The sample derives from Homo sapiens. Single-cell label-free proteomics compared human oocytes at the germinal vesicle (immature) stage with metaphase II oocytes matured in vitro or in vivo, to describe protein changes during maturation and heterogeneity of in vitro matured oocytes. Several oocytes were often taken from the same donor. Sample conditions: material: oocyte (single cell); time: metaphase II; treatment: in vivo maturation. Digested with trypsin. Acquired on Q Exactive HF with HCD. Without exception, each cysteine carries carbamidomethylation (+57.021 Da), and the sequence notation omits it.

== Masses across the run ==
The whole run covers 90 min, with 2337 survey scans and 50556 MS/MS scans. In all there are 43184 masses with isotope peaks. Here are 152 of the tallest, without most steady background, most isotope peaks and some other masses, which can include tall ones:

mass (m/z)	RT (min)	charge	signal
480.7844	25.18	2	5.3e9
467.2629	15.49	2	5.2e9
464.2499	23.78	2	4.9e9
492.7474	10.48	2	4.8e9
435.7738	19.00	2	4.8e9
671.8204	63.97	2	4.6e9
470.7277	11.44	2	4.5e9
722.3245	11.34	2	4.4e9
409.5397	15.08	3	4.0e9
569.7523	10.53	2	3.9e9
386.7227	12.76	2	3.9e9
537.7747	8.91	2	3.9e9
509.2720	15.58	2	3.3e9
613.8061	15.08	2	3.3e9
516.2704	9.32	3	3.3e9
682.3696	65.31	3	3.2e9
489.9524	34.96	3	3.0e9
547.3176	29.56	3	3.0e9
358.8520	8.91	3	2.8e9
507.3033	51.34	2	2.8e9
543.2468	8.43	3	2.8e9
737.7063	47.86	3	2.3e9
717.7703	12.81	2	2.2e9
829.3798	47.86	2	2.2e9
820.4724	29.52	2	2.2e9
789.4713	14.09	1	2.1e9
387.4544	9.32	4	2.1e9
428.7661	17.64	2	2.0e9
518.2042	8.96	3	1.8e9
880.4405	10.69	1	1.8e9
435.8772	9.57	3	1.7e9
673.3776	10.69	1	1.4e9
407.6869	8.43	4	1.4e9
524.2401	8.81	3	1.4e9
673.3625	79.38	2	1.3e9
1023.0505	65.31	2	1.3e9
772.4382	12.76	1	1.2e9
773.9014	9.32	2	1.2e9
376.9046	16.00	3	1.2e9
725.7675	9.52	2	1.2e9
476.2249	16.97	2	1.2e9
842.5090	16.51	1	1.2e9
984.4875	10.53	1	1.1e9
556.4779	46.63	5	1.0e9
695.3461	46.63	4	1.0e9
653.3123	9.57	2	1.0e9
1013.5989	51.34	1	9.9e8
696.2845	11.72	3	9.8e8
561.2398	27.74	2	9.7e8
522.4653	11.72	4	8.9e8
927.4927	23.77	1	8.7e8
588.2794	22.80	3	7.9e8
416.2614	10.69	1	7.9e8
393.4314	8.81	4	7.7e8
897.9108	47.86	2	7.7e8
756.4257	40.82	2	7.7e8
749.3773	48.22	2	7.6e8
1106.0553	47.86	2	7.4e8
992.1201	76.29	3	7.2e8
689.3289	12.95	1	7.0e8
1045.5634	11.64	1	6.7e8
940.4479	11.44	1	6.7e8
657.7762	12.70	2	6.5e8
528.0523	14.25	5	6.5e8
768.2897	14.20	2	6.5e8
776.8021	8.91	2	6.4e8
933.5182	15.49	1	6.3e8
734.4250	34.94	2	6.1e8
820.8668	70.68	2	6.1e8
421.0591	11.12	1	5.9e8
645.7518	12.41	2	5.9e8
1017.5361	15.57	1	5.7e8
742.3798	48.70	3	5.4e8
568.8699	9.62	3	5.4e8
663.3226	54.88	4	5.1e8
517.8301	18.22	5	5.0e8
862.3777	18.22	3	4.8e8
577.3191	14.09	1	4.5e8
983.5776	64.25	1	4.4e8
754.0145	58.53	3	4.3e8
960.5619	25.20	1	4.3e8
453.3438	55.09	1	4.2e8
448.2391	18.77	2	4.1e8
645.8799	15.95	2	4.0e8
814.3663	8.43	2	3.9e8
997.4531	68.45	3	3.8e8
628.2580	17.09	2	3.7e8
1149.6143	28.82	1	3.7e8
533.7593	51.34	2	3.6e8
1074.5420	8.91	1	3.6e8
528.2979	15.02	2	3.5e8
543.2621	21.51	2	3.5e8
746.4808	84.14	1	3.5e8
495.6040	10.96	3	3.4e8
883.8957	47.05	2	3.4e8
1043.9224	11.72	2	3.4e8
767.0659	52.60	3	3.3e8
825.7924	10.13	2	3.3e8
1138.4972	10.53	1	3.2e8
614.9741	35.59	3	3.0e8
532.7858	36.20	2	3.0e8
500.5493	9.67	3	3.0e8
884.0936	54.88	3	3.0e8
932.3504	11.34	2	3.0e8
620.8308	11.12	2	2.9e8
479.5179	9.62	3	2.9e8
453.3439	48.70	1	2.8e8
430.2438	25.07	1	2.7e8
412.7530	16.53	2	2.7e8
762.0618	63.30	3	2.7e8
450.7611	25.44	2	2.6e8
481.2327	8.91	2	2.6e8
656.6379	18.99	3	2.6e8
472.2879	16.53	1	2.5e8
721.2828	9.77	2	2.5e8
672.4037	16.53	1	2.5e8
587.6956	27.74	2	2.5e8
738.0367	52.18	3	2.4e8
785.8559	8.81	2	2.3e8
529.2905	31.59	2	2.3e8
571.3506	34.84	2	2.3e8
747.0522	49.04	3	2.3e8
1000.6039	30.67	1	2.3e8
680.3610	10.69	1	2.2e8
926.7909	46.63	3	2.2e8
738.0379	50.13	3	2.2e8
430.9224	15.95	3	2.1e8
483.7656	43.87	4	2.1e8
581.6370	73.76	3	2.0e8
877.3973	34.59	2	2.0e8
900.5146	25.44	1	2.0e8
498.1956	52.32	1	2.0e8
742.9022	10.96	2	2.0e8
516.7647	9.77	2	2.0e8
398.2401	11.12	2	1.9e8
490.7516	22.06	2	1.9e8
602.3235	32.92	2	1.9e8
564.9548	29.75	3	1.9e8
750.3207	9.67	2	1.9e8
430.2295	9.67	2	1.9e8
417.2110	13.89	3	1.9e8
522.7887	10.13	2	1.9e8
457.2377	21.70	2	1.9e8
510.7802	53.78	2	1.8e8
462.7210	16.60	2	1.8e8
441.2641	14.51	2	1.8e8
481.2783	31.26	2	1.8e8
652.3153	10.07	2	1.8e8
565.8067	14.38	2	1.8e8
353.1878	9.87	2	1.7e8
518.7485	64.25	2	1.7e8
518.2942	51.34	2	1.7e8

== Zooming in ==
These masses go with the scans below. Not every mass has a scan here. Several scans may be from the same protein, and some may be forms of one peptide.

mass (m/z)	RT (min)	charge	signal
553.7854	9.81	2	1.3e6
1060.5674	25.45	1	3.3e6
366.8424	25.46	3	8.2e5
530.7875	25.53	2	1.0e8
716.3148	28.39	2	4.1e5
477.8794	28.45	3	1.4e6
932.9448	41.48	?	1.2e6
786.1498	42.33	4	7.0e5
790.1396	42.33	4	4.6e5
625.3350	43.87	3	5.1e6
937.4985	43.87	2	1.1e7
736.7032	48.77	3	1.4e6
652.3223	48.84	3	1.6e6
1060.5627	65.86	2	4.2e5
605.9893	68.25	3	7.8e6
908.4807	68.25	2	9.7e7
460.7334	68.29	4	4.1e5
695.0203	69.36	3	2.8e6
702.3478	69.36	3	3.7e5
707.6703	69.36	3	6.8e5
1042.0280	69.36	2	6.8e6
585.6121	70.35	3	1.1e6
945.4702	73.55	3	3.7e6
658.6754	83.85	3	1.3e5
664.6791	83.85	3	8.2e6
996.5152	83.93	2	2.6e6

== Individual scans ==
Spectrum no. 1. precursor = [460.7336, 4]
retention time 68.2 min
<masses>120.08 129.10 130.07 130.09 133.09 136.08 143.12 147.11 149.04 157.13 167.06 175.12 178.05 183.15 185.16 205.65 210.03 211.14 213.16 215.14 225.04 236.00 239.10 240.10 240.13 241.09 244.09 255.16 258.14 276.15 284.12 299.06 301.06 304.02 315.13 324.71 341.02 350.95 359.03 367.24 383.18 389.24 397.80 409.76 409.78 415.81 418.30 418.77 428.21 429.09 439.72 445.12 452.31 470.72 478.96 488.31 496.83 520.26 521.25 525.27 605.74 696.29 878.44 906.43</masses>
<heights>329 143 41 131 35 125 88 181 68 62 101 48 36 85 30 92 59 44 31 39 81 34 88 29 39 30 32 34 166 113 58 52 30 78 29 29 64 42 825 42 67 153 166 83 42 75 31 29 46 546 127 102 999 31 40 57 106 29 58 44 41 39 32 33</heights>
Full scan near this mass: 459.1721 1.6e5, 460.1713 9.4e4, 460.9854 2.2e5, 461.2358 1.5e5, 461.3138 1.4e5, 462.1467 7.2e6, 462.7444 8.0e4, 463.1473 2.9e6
Best match: unknown

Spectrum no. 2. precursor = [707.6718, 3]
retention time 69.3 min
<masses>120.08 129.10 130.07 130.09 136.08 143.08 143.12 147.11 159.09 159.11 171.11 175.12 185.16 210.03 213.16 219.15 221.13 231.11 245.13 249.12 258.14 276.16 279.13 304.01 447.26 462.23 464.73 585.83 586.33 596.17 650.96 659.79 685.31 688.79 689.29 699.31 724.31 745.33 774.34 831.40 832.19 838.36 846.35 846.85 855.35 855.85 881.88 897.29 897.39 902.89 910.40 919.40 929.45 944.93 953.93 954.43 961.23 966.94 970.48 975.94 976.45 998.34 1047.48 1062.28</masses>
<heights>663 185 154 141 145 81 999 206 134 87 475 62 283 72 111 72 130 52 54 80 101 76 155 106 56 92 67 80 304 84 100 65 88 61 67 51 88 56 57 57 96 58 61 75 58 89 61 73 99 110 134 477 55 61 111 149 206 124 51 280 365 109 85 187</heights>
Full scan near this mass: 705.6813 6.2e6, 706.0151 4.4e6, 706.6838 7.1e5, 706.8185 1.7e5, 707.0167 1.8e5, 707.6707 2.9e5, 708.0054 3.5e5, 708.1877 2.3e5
Best match: AVIGSTYMLTQDEVLWEK with a potassium ion in place of a proton (+37.956 Da) (unlocalised)
Conf.: 40%
Alternatives: something unlisted - 60%
Protein: Major vault protein (MVP, Q14764), if the peptide is right
Peak assignments:
| m/z | ion |
|---|---|
| 143.12 | a2 |
| 919.40 | y15^2 |
| 171.11 | b2 |
| 976.45 | y16^2 iso1 |
| 975.94 | y16^2 |
| 147.11 | y1 |
| 129.10 | y1-H2O |
| 136.08 | imm. Y |
| 130.09 | y1-NH3 |
| 910.40 | y15-H2O^2 |
| 159.09 | imm. W |
| 966.94 | y16-H2O^2 |
| 258.14 | y2-H2O |
| 650.96 | y16^3 |
| 462.23 | y3 |
| 276.16 | y2 |

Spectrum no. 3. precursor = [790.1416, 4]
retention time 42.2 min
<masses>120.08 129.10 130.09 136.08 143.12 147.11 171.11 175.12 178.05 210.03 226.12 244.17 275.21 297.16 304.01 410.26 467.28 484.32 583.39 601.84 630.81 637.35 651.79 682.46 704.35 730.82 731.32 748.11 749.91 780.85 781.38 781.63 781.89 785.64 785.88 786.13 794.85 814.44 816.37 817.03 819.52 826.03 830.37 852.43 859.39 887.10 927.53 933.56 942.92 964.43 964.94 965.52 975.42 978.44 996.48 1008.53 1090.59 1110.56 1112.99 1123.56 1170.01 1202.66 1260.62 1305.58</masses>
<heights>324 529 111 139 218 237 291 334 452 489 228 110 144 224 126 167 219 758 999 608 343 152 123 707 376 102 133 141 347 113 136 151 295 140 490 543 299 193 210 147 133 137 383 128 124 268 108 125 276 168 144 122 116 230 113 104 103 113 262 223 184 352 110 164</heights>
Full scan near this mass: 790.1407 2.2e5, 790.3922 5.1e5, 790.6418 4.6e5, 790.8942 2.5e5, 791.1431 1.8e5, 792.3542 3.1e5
Best match: VASGPSPGEGISPQSAQAPQAPGDNHVVPVLR, carrying a calcium ion in place of two protons (+37.947 Da) at an undetermined site
Conf.: 40%
Alternatives: something unlisted - 60%
Protein: Major vault protein (MVP, Q14764), if the peptide is right
Peak assignments:
| m/z | ion |
|---|---|
| 583.39 | y5 |
| 484.32 | y4 |
| 682.46 | y6 |
| 601.84 | y11^2 |
| 786.13 | parent-NH3^4 iso1 |
| 785.88 | parent-NH3^4 |
| 1202.66 | y11 |
| 749.91 | y14^2 |
| 175.12 | y1 |
| 171.11 | b2 |
| 887.10 | y26^3 |
| 226.12 | internal-PQ |
| 297.16 | b4-H2O |
| 467.28 | y8^2 |
| 143.12 | a2 |
| 410.26 | y7^2 |
| 637.35 | y12^2 |
| 785.64 | parent-H2O^4 |
| 819.52 | y7 |
| 933.56 | y8 |
| 996.48 | y30^3 |

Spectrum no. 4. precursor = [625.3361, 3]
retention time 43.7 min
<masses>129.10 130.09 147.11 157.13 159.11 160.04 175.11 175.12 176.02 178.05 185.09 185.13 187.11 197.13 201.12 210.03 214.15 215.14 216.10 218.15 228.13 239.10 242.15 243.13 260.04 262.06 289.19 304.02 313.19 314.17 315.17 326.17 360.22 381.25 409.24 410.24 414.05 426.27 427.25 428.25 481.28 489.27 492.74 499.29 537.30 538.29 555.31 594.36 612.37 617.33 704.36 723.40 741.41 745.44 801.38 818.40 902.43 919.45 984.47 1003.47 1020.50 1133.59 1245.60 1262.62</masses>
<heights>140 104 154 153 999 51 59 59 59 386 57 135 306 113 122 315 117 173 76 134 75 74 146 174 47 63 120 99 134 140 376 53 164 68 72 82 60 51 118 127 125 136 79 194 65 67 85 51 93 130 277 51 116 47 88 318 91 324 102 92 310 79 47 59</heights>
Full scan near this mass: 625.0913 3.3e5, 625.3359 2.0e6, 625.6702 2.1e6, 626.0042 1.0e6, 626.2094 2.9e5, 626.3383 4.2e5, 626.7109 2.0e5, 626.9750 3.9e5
Best match: SVQLAIEITTNSQEAAAK
Conf.: 99%
Alternatives: none found
Protein: Major vault protein (MVP, Q14764)
Peak assignments:
| m/z | ion |
|---|---|
| 159.11 | a2 |
| 315.17 | b3 |
| 919.45 | y9 |
| 818.40 | y8 |
| 1020.50 | y10 |
| 187.11 | b2 |
| 704.36 | y7 |
| 499.29 | b5 |
| 243.13 | internal-IE |
| 215.14 | internal-IT |
| 360.22 | y4 |
| 147.11 | y1 |
| 157.13 | internal-LA-CO |
| 242.15 | internal-QL |
| 129.10 | y1-H2O |
| 314.17 | internal-AIE |
| 489.27 | y5 |
| 185.13 | internal-LA |
| 313.19 | internal-QLA |
| 218.15 | y2 |
| 617.33 | y6 |
| 428.25 | b4 |
| 481.28 | b5-H2O |
| 201.12 | y2-NH3 |
| 289.19 | y3 |
| 427.25 | internal-LAIE |
| 214.15 | internal-QL-CO |
| 741.41 | b7 |
| 197.13 | internal-IT-H2O |
| 130.09 | y1-NH3 |
| 612.37 | b6 |
| 1003.47 | y10-NH3 |
| 902.43 | y9-NH3 |
| 801.38 | y8-NH3 |
| 410.24 | b4-H2O |
| 1133.59 | y11 |
| 216.10 | internal-TN |
| 228.13 | internal-VQ |
| 1262.62 | y12 |
| 723.40 | b7-H2O |
| 426.27 | internal-QLAI |
| 594.36 | b6-H2O |
| 1245.60 | y12-NH3 |

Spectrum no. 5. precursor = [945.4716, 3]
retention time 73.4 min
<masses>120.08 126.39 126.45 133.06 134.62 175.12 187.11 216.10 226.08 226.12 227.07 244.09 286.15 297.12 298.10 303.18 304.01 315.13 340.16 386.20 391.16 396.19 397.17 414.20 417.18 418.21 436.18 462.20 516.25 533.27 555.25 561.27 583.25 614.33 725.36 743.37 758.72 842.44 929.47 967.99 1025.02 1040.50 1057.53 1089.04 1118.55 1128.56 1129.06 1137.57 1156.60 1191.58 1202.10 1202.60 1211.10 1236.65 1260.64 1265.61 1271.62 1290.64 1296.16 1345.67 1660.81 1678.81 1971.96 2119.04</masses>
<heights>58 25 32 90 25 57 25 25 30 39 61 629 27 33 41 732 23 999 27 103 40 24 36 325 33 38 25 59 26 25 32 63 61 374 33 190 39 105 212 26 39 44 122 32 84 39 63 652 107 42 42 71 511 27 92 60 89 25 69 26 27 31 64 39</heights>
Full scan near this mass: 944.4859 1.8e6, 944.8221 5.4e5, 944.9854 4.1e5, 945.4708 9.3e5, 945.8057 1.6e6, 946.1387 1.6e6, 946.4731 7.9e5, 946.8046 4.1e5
Best match: unidentified

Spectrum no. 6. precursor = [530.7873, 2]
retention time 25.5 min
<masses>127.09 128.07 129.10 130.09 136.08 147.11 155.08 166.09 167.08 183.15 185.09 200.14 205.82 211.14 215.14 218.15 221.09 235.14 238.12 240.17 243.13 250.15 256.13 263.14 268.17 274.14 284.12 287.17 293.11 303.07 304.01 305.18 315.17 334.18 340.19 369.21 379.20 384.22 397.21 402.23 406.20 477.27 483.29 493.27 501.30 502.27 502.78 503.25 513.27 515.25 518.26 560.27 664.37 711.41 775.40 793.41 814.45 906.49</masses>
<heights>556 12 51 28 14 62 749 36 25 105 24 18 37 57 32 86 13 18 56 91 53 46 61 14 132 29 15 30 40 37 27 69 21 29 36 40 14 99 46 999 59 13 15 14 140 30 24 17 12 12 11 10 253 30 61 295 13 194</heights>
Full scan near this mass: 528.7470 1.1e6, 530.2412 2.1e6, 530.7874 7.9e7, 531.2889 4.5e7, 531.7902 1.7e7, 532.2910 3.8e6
Best match: GPLEYVPSAK
Conf.: 99%
Alternatives: none found
Protein: Major vault protein (MVP, Q14764)
Peak assignments:
| m/z | ion |
|---|---|
| 402.23 | y4 |
| 155.08 | b2 |
| 127.09 | a2 |
| 793.41 | y7 |
| 664.37 | y6 |
| 906.49 | y8 |
| 501.30 | y5 |
| 268.17 | b3 |
| 183.15 | internal-PL-CO |
| 384.22 | y4-H2O |
| 240.17 | a3 |
| 218.15 | y2 |
| 305.18 | y3 |
| 147.11 | y1 |
| 256.13 | internal-PSA |
| 775.40 | y7-H2O |
| 406.20 | internal-LEY |
| 211.14 | internal-PL |
| 238.12 | internal-PSA-H2O |
| 243.13 | internal-LE |
| 129.10 | y1-H2O |
| 250.15 | b3-H2O |
| 397.21 | b4 |
| 369.21 | a4 |
| 293.11 | internal-EY |
| 340.19 | internal-PLE |
| 215.14 | internal-LE-CO |
| 287.17 | y3-H2O |
| 130.09 | y1-NH3 |
| 167.08 | internal-PS-H2O |
| 185.09 | internal-PS |
| 200.14 | y2-H2O |
| 235.14 | internal-YV-CO |
| 503.25 | internal-PLEY |
| 483.29 | y5-H2O |
| 379.20 | b4-H2O |
| 493.27 | y9-H2O^2 |
| 263.14 | internal-YV |
| 136.08 | imm. Y |
| 560.27 | b5 |

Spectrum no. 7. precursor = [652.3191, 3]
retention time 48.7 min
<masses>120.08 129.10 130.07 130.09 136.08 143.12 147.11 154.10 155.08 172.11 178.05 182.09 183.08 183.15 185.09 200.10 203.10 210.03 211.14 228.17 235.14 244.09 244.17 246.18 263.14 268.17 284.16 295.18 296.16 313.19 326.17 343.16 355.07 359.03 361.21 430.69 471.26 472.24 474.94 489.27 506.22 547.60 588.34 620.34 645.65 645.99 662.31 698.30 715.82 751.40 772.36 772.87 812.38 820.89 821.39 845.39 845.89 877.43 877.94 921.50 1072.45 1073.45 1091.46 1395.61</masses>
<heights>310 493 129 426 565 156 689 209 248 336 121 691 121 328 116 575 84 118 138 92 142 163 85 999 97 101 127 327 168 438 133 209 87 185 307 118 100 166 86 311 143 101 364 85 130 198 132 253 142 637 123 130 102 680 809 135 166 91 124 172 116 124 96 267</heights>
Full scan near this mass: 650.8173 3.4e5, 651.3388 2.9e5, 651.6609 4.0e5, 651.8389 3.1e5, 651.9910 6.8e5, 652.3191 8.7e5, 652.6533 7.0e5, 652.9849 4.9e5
Best match: QAIPLDENEGIYVQDVK with an aluminium ion in place of three protons (+23.958 Da); the site is not settled
Conf.: 90%
Alternatives: none found
Protein: Major vault protein (MVP, Q14764)
Peak assignments:
| m/z | ion |
|---|---|
| 246.18 | y2 |
| 182.09 | b2-H2O |
| 147.11 | y1 |
| 751.40 | y6 |
| 200.10 | b2 |
| 136.08 | imm. Y |
| 129.10 | y1-H2O |
| 313.19 | b3 |
| 130.09 | y1-NH3 |
| 588.34 | y5 |
| 172.11 | a2 |
| 183.15 | internal-IP-CO |
| 295.18 | b3-H2O |
| 489.27 | y4 |
| 361.21 | y3 |
| 343.16 | internal-VQD |
| 921.50 | y8 |
| 296.16 | b3-NH3 |
| 472.24 | y4-NH3 |
| 244.09 | internal-EN |
| 506.22 | internal-YVQD |
| 235.14 | internal-YV-CO |
| 211.14 | internal-IP |
| 662.31 | b6 |
| 1073.45 | b10-H2O |
| 183.08 | b2-NH3 |
| 471.26 | y4-H2O |
| 263.14 | internal-YV |
| 1091.46 | b10 |
| 228.17 | y2-H2O |

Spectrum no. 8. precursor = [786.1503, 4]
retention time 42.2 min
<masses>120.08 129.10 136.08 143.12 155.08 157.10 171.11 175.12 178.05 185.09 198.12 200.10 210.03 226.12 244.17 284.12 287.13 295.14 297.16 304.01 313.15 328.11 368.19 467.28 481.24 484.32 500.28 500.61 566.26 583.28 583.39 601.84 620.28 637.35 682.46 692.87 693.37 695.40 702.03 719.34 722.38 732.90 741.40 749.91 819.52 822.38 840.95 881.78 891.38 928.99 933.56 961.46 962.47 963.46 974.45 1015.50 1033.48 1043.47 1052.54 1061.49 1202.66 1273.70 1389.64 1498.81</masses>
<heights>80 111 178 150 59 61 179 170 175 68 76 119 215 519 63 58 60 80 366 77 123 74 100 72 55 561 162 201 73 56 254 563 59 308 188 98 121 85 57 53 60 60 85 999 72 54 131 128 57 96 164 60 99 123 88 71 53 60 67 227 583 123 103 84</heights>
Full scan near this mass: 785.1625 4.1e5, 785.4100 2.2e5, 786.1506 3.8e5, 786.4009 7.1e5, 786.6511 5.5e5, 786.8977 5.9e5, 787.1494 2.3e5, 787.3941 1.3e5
Best match: VASGPSPGEGISPQSAQAPQAPGDNHVVPVLR plus a sodium ion in place of a proton (+21.982 Da), site not determined
Conf.: 40%
Alternatives: something unlisted - 60%
Protein: Major vault protein (MVP, Q14764), if the peptide is right
Peak assignments:
| m/z | ion |
|---|---|
| 749.91 | y14^2 |
| 1202.66 | y11 |
| 601.84 | y11^2 |
| 484.32 | y4 |
| 226.12 | internal-PQ |
| 297.16 | b4-H2O |
| 637.35 | y12^2 |
| 583.39 | y5 |
| 1061.49 | b12 |
| 500.61 | y14^3 iso1 |
| 682.46 | y6 |
| 171.11 | b2 |
| 175.12 | y1 |
| 933.56 | y8 |
| 500.28 | y14^3 |
| 143.12 | a2 |
| 840.95 | y16-NH3^2 |
| 881.78 | y26^3 |
| 313.15 | internal-SPQ |
| 1273.70 | y12 |
| 693.37 | y13-NH3^2 iso1 |
| 200.10 | internal-AQ |
| 368.19 | internal-AQAP |
| 692.87 | y13-NH3^2 |
| 974.45 | b11 |
| 741.40 | y14-NH3^2 |
| 1498.81 | y14 |
| 295.14 | internal-SPQ-H2O |
| 198.12 | internal-PQ-CO |
| 566.26 | internal-PQAPGD |
| 819.52 | y7 |
| 467.28 | y8^2 |
| 185.09 | internal-PS |
| 157.10 | internal-PS-CO |
| 1043.47 | b12-H2O |
| 287.13 | internal-QSA |
| 620.28 | internal-PGDNHV |
| 155.08 | internal-GP |
| 583.28 | internal-PQSAQA |
| 481.24 | b6-H2O |

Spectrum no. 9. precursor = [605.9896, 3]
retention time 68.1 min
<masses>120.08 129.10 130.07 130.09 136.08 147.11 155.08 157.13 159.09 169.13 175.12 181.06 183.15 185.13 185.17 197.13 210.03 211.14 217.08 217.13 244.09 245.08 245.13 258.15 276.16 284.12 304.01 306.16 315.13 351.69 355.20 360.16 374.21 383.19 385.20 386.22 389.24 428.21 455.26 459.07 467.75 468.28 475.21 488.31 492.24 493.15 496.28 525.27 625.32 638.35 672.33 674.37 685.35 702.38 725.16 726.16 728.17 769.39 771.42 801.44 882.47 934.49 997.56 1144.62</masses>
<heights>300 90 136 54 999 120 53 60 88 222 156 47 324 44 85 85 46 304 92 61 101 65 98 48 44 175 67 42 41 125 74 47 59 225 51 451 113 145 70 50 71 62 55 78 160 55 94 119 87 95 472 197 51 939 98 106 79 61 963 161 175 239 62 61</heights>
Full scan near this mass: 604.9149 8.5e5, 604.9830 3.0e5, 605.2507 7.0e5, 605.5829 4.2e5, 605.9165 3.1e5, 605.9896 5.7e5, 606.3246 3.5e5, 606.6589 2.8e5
Best match: LAQDPFPLYPGEVLEK
Conf.: 99%
Alternatives: none found
Protein: Major vault protein (MVP, Q14764)
Peak assignments:
| m/z | ion |
|---|---|
| 136.08 | imm. Y |
| 771.42 | y7 |
| 672.33 | b6 |
| 386.22 | y7^2 |
| 183.15 | internal-PL-CO |
| 211.14 | internal-PL |
| 120.08 | imm. F |
| 934.49 | y8 |
| 383.19 | internal-PGEV |
| 674.37 | y6 |
| 284.12 | internal-PGE |
| 882.47 | b8 |
| 428.21 | b4 |
| 147.11 | y1 |
| 525.27 | b5 |
| 389.24 | y3 |
| 244.09 | internal-QD |
| 245.13 | internal-PF |
| 496.28 | internal-PGEVL |
| 129.10 | y1-H2O |
| 625.32 | internal-PGEVLE |
| 488.31 | y4 |
| 467.75 | y8^2 |
| 455.26 | internal-PFPL |
| 217.13 | internal-PF-CO |
| 769.39 | b7 |
| 1144.62 | y10 |
| 157.13 | a2 |
| 374.21 | internal-PLY |
| 130.09 | y1-NH3 |
| 155.08 | internal-PG |
| 258.15 | y2-H2O |
| 360.16 | internal-DPF |
| 276.16 | y2 |
| 185.13 | b2 |
| 315.13 | internal-AQD |

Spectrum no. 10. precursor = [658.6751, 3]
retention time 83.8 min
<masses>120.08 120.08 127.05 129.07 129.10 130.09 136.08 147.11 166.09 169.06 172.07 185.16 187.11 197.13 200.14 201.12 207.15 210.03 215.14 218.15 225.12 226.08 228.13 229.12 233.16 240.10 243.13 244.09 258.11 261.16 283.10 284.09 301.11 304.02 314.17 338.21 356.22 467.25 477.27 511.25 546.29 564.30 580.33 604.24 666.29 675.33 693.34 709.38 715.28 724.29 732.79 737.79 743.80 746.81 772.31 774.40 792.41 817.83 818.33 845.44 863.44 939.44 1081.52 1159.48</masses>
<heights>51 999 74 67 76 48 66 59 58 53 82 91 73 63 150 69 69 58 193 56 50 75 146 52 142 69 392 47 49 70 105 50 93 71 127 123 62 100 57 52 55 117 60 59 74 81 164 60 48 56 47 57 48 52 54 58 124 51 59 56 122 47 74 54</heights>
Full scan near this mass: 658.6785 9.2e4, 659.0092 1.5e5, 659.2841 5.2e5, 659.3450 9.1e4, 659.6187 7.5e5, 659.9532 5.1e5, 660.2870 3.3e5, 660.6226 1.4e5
Best match: ELLELE[Dehydrated]ALSMAVESTGTAK
Conf.: 55%
Alternatives: ELLE[Dehydrated]LEALSMAVESTGTAK - 25%; something unlisted - 20%
The site of the modification is ambiguous.
Protein: Major vault protein (MVP, Q14764), if the peptide is right
Peak assignments, assuming the first:
| m/z | ion |
|---|---|
| 243.13 | b2 |
| 215.14 | a2 |
| 693.34 | y7 |
| 200.14 | y2-H2O |
| 792.41 | y8 |
| 338.21 | b3-H2O |
| 863.44 | y9 |
| 564.30 | y6 |
| 467.25 | b4-H2O |
| 675.33 | y7-H2O |
| 129.10 | y1-H2O |
| 1081.52 | y11 |
| 201.12 | y2-NH3 |
| 356.22 | b3 |
| 709.38 | b6 |
| 580.33 | b5-H2O |
| 147.11 | y1 |
| 774.40 | y8-H2O |
| 477.27 | y5 |
| 218.15 | y2 |
| 845.44 | y9-H2O |
| 546.29 | y6-H2O |
| 225.12 | b2-H2O |
| 130.09 | y1-NH3 |

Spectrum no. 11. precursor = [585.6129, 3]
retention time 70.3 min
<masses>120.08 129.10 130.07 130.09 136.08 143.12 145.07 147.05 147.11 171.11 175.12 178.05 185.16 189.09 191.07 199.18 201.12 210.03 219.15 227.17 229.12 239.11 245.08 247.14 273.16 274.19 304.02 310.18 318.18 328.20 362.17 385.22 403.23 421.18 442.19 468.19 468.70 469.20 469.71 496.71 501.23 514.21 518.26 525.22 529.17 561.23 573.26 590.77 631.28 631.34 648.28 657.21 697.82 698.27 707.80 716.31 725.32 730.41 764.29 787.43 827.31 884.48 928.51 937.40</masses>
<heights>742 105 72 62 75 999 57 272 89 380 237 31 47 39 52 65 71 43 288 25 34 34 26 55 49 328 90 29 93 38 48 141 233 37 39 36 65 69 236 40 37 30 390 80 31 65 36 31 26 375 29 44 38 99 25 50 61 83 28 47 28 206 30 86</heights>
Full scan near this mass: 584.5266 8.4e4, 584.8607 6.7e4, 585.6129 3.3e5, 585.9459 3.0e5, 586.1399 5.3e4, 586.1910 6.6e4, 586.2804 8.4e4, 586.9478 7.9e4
Best match: no confident match

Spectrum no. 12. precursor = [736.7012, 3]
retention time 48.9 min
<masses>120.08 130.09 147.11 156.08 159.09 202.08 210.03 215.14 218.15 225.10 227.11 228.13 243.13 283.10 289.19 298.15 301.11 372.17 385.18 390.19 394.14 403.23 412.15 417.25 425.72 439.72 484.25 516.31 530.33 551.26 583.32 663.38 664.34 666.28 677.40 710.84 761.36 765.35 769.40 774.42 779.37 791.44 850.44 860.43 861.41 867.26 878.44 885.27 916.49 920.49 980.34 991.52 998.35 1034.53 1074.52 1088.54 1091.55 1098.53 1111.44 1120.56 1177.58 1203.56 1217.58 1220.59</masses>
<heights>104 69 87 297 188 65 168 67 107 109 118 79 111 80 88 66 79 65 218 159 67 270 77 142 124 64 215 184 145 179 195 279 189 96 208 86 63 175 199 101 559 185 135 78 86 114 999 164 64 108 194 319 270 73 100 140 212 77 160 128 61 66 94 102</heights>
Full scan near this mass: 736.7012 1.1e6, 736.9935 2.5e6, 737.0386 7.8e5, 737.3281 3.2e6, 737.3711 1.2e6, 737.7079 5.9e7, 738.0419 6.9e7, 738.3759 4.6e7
Best match: no reliable match

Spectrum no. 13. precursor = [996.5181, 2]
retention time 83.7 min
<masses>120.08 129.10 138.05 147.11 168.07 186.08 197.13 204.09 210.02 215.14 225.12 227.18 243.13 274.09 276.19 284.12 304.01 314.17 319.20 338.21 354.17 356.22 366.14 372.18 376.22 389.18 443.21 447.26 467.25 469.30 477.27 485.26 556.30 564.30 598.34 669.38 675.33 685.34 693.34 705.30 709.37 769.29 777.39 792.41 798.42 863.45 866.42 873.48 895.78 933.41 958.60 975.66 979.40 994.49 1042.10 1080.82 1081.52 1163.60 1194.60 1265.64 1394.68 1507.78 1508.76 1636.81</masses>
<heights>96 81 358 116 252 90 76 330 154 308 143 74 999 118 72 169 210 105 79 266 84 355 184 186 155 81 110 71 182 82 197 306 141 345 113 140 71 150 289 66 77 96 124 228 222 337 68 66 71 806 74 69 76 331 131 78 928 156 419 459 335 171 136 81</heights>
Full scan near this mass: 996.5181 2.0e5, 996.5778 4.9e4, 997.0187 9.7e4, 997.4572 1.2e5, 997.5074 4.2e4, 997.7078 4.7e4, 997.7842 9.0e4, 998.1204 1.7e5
Best match: ELLELEALSMAVESTGTAK
Conf.: 99%
Alternatives: none found
Protein: Major vault protein (MVP, Q14764)
Peak assignments:
| m/z | ion |
|---|---|
| 243.13 | b2 |
| 1081.52 | y11 |
| 1265.64 | y13 |
| 1194.60 | y12 |
| 356.22 | b3 |
| 564.30 | y6 |
| 863.45 | y9 |
| 1394.68 | y14 |
| 994.49 | y10 |
| 215.14 | a2 |
| 485.26 | b4 |
| 693.34 | y7 |
| 338.21 | b3-H2O |
| 792.41 | y8 |
| 798.42 | b7 |
| 477.27 | y5 |
| 372.18 | internal-ELE |
| 467.25 | b4-H2O |
| 376.22 | y4 |
| 225.12 | b2-H2O |
| 147.11 | y1 |
| 598.34 | b5 |
| 443.21 | internal-ELEA |
| 314.17 | internal-LEA |
| 354.17 | internal-ELE-H2O |
| 469.30 | internal-LLEL |
| 389.18 | internal-SMAV |
| 129.10 | y1-H2O |
| 1636.81 | y16 |
| 319.20 | y3 |
| 709.37 | b6-H2O |
| 227.18 | internal-LL |
| 675.33 | y7-H2O |

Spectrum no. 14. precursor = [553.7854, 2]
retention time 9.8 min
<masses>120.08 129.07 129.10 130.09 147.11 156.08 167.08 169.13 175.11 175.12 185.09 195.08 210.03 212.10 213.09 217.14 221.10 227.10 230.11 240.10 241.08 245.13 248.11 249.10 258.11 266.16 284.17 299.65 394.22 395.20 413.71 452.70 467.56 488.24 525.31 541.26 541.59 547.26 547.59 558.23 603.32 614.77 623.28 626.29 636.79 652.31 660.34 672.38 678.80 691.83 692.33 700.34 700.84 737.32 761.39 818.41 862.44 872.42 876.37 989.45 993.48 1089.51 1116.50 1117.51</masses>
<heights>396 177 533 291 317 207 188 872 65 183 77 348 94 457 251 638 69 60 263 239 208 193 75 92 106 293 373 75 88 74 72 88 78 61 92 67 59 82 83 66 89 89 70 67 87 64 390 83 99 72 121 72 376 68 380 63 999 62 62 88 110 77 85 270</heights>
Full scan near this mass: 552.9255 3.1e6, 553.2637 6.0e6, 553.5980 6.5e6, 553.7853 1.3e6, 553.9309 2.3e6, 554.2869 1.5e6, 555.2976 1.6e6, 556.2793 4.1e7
Best match: LMTTGNNTVR
Conf.: 99%
Alternatives: none found
Protein: Ubiquitin-conjugating enzyme E2 Z (UBE2Z, Q9H832)
Peak assignments:
| m/z | ion |
|---|---|
| 862.44 | y8 |
| 217.14 | a2 |
| 660.34 | y6 |
| 761.39 | y7 |
| 245.13 | b2 |
| 175.12 | y1 |
| 993.48 | y9 |
| 603.32 | y5 |
| 488.24 | y9-H2O^2 |

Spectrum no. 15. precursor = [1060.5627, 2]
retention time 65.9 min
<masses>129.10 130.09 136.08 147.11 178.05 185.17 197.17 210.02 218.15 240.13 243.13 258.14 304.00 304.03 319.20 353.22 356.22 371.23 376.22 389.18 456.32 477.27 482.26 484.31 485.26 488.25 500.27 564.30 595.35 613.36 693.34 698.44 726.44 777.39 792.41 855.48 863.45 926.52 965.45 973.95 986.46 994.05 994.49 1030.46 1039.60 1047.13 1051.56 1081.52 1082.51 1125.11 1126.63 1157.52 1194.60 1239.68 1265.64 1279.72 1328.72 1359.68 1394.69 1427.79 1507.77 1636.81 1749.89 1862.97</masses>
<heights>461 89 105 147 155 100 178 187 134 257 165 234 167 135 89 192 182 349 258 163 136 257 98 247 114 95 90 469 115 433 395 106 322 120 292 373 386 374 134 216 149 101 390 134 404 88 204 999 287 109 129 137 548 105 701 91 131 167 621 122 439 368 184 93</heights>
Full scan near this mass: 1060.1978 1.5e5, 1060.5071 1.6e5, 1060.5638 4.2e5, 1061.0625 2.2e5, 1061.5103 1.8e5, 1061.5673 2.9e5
Against scan 13, the neutral mass is about 128.09 Da heavier. The peaks in common include that scan's y8, y9, y10, y11, y12, y13, y14 and y16. Shifted by that mass: that scan's b2 to 371.23 (b3 here), b3 to 484.31 (b4 here), b4 to 613.36 (b5 here), b5 to 726.44 (b6 here), b7 to 926.52 (b8 here).
Best match: KELLELEALSMAVESTGTAK
Conf.: 99%
Alternatives: none found
Protein: Major vault protein (MVP, Q14764)
Peak assignments:
| m/z | ion |
|---|---|
| 1081.52 | y11 |
| 1265.64 | y13 |
| 1394.69 | y14 |
| 1194.60 | y12 |
| 564.30 | y6 |
| 129.10 | y1-H2O |
| 1507.77 | y15 |
| 613.36 | b5 |
| 1039.60 | b9 |
| 693.34 | y7 |
| 994.49 | y10 |
| 863.45 | y9 |
| 926.52 | b8 |
| 855.48 | b7 |
| 1636.81 | y16 |
| 371.23 | b3 |
| 726.44 | b6 |
| 792.41 | y8 |
| 376.22 | y4 |
| 240.13 | b2-H2O |
| 477.27 | y5 |
| 484.31 | b4 |
| 258.14 | b2 |
| 1051.56 | parent-H2O^2 |
| 353.22 | b3-H2O |
| 1749.89 | y17 |
| 356.22 | internal-ELL |
| 243.13 | internal-EL |
| 389.18 | internal-SMAV |
| 147.11 | y1 |
| 456.32 | a4 |
| 218.15 | y2 |
| 1328.72 | b12 |
| 1126.63 | b10 |
| 1427.79 | b13 |
| 595.35 | b5-H2O |
| 485.26 | internal-ELLE |
| 698.44 | a6 |
| 1862.97 | y18 |
| 319.20 | y3 |
| 130.09 | y1-NH3 |

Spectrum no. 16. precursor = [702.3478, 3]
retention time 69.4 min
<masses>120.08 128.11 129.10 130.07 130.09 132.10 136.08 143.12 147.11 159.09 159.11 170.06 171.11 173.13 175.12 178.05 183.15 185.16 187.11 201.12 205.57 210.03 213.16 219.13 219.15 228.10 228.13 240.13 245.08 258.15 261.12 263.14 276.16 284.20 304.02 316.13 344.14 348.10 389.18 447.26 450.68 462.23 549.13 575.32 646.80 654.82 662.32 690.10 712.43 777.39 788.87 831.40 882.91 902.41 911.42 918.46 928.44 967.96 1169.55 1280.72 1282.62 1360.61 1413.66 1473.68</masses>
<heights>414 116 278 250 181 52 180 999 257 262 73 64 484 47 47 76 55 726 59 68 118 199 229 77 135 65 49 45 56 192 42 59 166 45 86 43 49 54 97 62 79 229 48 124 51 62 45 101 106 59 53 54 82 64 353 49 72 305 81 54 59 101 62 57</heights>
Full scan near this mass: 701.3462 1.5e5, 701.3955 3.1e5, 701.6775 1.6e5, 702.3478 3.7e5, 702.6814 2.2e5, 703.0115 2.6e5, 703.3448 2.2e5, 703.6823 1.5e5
Best match: AVIGSTYMLTQDEVLWEK and a sodium ion in place of a proton (+21.982 Da), position not fixed by the fragments
Conf.: 90%
Alternatives: none found
Protein: Major vault protein (MVP, Q14764)
Peak assignments:
| m/z | ion |
|---|---|
| 143.12 | a2 |
| 185.16 | internal-VI-CO |
| 171.11 | b2 |
| 911.42 | y15^2 |
| 967.96 | y16^2 |
| 129.10 | y1-H2O |
| 159.09 | imm. W |
| 147.11 | y1 |
| 213.16 | internal-VI |
| 462.23 | y3 |
| 258.15 | y2-H2O |
| 130.09 | y1-NH3 |
| 136.08 | imm. Y |
| 276.16 | y2 |
| 575.32 | y4 |
| 882.91 | y14^2 |
| 1169.55 | y9 |
| 902.41 | y15-H2O^2 |
| 1413.66 | y11 |
| 1282.62 | y10 |
| 788.87 | y12^2 |
| 284.20 | b3 |
| 316.13 | internal-WE |

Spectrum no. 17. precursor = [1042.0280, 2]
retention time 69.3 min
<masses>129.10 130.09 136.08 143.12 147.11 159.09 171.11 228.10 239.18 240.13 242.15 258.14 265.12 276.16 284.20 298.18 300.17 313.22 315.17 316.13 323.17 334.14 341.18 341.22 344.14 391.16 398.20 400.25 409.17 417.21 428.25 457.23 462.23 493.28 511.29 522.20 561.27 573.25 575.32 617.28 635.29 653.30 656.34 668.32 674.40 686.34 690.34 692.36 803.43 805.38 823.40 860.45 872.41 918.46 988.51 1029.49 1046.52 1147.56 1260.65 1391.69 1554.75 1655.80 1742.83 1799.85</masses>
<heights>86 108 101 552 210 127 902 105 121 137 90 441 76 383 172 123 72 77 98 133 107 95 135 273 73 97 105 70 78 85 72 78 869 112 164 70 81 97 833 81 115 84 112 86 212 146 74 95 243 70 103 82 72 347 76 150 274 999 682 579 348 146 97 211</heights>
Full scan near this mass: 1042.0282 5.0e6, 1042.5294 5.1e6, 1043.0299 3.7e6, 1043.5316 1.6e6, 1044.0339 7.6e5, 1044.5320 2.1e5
Compared with scan 16, this peptide measures about 21.98 Da lighter. Recurring here: that scan's b2, b3, y1, y2, y3 and y4. Moved by the same mass: scan 16's y9 to 1147.56, y10 to 1260.65, y11 to 1391.69.
Best match: AVIGSTYMLTQDEVLWEK
Conf.: 99%
Alternatives: none found
Protein: Major vault protein (MVP, Q14764)
Peak assignments:
| m/z | ion |
|---|---|
| 1147.56 | y9 |
| 171.11 | b2 |
| 462.23 | y3 |
| 575.32 | y4 |
| 1260.65 | y10 |
| 1391.69 | y11 |
| 143.12 | a2 |
| 258.14 | y2-H2O |
| 276.16 | y2 |
| 1554.75 | y12 |
| 918.46 | y7 |
| 1046.52 | y8 |
| 341.22 | b4 |
| 803.43 | y6 |
| 1799.85 | y15 |
| 147.11 | y1 |
| 284.20 | b3 |
| 511.29 | b6-H2O |
| 1029.49 | y8-NH3 |
| 1655.80 | y13 |
| 316.13 | internal-WE |
| 159.09 | imm. W |
| 130.09 | y1-NH3 |
| 823.40 | b8 |
| 136.08 | imm. Y |
| 1742.83 | y14 |
| 692.36 | b7 |
| 129.10 | y1-H2O |
| 457.23 | internal-DEVL |
| 409.17 | internal-GSTY |
| 313.22 | a4 |
| 265.12 | internal-TY |
| 344.14 | internal-DEV |
| 300.17 | internal-LW |
| 428.25 | b5 |
| 400.25 | a5 |

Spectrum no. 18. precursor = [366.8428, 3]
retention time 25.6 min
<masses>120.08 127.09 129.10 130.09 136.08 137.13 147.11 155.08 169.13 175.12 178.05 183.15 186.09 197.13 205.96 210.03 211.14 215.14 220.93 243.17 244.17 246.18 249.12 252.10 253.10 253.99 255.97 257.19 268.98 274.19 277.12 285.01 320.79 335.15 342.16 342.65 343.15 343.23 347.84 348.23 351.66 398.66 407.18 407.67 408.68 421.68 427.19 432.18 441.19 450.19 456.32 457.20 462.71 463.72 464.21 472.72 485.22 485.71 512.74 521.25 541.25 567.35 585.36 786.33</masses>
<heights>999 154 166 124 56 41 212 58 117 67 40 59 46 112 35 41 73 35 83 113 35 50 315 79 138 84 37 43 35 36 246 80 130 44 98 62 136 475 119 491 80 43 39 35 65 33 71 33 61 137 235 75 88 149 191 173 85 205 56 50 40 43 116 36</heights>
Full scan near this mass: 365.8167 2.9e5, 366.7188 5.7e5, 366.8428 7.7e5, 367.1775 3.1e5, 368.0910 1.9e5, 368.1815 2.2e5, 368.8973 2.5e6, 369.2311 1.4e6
Best match: no peptide assigned

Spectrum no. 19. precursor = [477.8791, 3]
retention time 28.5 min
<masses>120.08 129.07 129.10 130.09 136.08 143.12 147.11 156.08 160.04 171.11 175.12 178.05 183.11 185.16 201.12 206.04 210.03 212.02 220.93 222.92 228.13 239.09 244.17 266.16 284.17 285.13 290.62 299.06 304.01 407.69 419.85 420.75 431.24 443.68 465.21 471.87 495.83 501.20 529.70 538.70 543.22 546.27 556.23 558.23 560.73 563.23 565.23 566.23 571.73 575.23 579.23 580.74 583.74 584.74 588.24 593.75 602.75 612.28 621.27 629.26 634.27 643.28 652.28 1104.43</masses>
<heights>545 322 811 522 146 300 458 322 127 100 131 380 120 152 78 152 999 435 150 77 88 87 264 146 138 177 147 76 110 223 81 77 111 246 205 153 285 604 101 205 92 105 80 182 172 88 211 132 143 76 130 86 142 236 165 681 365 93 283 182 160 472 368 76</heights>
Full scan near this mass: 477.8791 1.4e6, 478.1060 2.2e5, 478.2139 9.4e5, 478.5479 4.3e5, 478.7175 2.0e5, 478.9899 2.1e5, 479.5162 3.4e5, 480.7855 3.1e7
Best match: GAVASVTFDDFHK and a calcium ion in place of two protons (+37.947 Da), position not fixed by the fragments
Conf.: 90%
Alternatives: none found
Protein: Major vault protein (MVP, Q14764)
Peak assignments:
| m/z | ion |
|---|---|
| 129.10 | y1-H2O |
| 593.75 | y10-H2O^2 |
| 120.08 | imm. F |
| 130.09 | y1-NH3 |
| 643.28 | y11-H2O^2 |
| 147.11 | y1 |
| 652.28 | y11^2 |
| 602.75 | y10^2 |
| 129.07 | b2 |
| 558.23 | y9-H2O^2 |
| 471.87 | parent-H2O^3 |
| 266.16 | y2-H2O |
| 284.17 | y2 |
| 431.24 | y3 |
| 546.27 | y4 |
| 228.13 | b3 |

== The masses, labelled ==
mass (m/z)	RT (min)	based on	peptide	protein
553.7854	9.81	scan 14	LMTTGNNTVR	UBE2Z
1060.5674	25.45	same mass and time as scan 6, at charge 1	GPLEYVPSAK	MVP
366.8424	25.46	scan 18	unknown	-
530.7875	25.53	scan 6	GPLEYVPSAK	MVP
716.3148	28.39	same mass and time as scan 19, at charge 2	GAVASVTFDDFHK with a calcium ion in place of two protons (+37.947 Da) (unlocalised)	MVP
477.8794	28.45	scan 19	GAVASVTFDDFHK + a calcium ion in place of two protons (+37.947 Da) (site open)	MVP
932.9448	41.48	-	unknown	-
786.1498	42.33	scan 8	VASGPSPGEGISPQSAQAPQAPGDNHVVPVLR with a sodium ion in place of a proton (+21.982 Da) (unlocalised) (only a guess)	MVP, if the peptide is right
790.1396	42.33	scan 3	VASGPSPGEGISPQSAQAPQAPGDNHVVPVLR, carrying a calcium ion in place of two protons (+37.947 Da) at an undetermined site (only a guess)	MVP, if the peptide is right
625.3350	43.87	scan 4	SVQLAIEITTNSQEAAAK	MVP
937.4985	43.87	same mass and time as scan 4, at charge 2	SVQLAIEITTNSQEAAAK	MVP
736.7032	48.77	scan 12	unknown	-
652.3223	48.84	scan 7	QAIPLDENEGIYVQDVK with an aluminium ion in place of three protons (+23.958 Da) (unlocalised)	MVP
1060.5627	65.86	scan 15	KELLELEALSMAVESTGTAK	MVP
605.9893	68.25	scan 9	LAQDPFPLYPGEVLEK	MVP
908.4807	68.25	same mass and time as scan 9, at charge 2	LAQDPFPLYPGEVLEK	MVP
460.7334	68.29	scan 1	unknown	-
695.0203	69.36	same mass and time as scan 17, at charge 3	AVIGSTYMLTQDEVLWEK	MVP
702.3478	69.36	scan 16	AVIGSTYMLTQDEVLWEK and a sodium ion in place of a proton (+21.982 Da), position not fixed by the fragments	MVP
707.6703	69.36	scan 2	AVIGSTYMLTQDEVLWEK with a potassium ion in place of a proton (+37.956 Da); the site is not settled (only a guess)	MVP, if the peptide is right
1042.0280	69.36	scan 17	AVIGSTYMLTQDEVLWEK	MVP
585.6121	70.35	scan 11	unknown	-
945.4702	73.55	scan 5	unknown	-
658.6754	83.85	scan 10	ELLELE[Dehydrated]ALSMAVESTGTAK (uncertain)	MVP, if the peptide is right
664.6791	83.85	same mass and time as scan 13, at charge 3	ELLELEALSMAVESTGTAK	MVP
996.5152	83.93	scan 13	ELLELEALSMAVESTGTAK	MVP

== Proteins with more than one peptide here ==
- Scans 4, 6, 7, 9, 13, 15, 16, 17 and 19: 8 peptides of Major vault protein (MVP, Q14764). These scans cover residues 92-107, 361-370, 378-394, 400-417, 581-593, 657-674 and 704-723 of its 893 residues. Scans 2, 3, 8 and 10 may belong here too.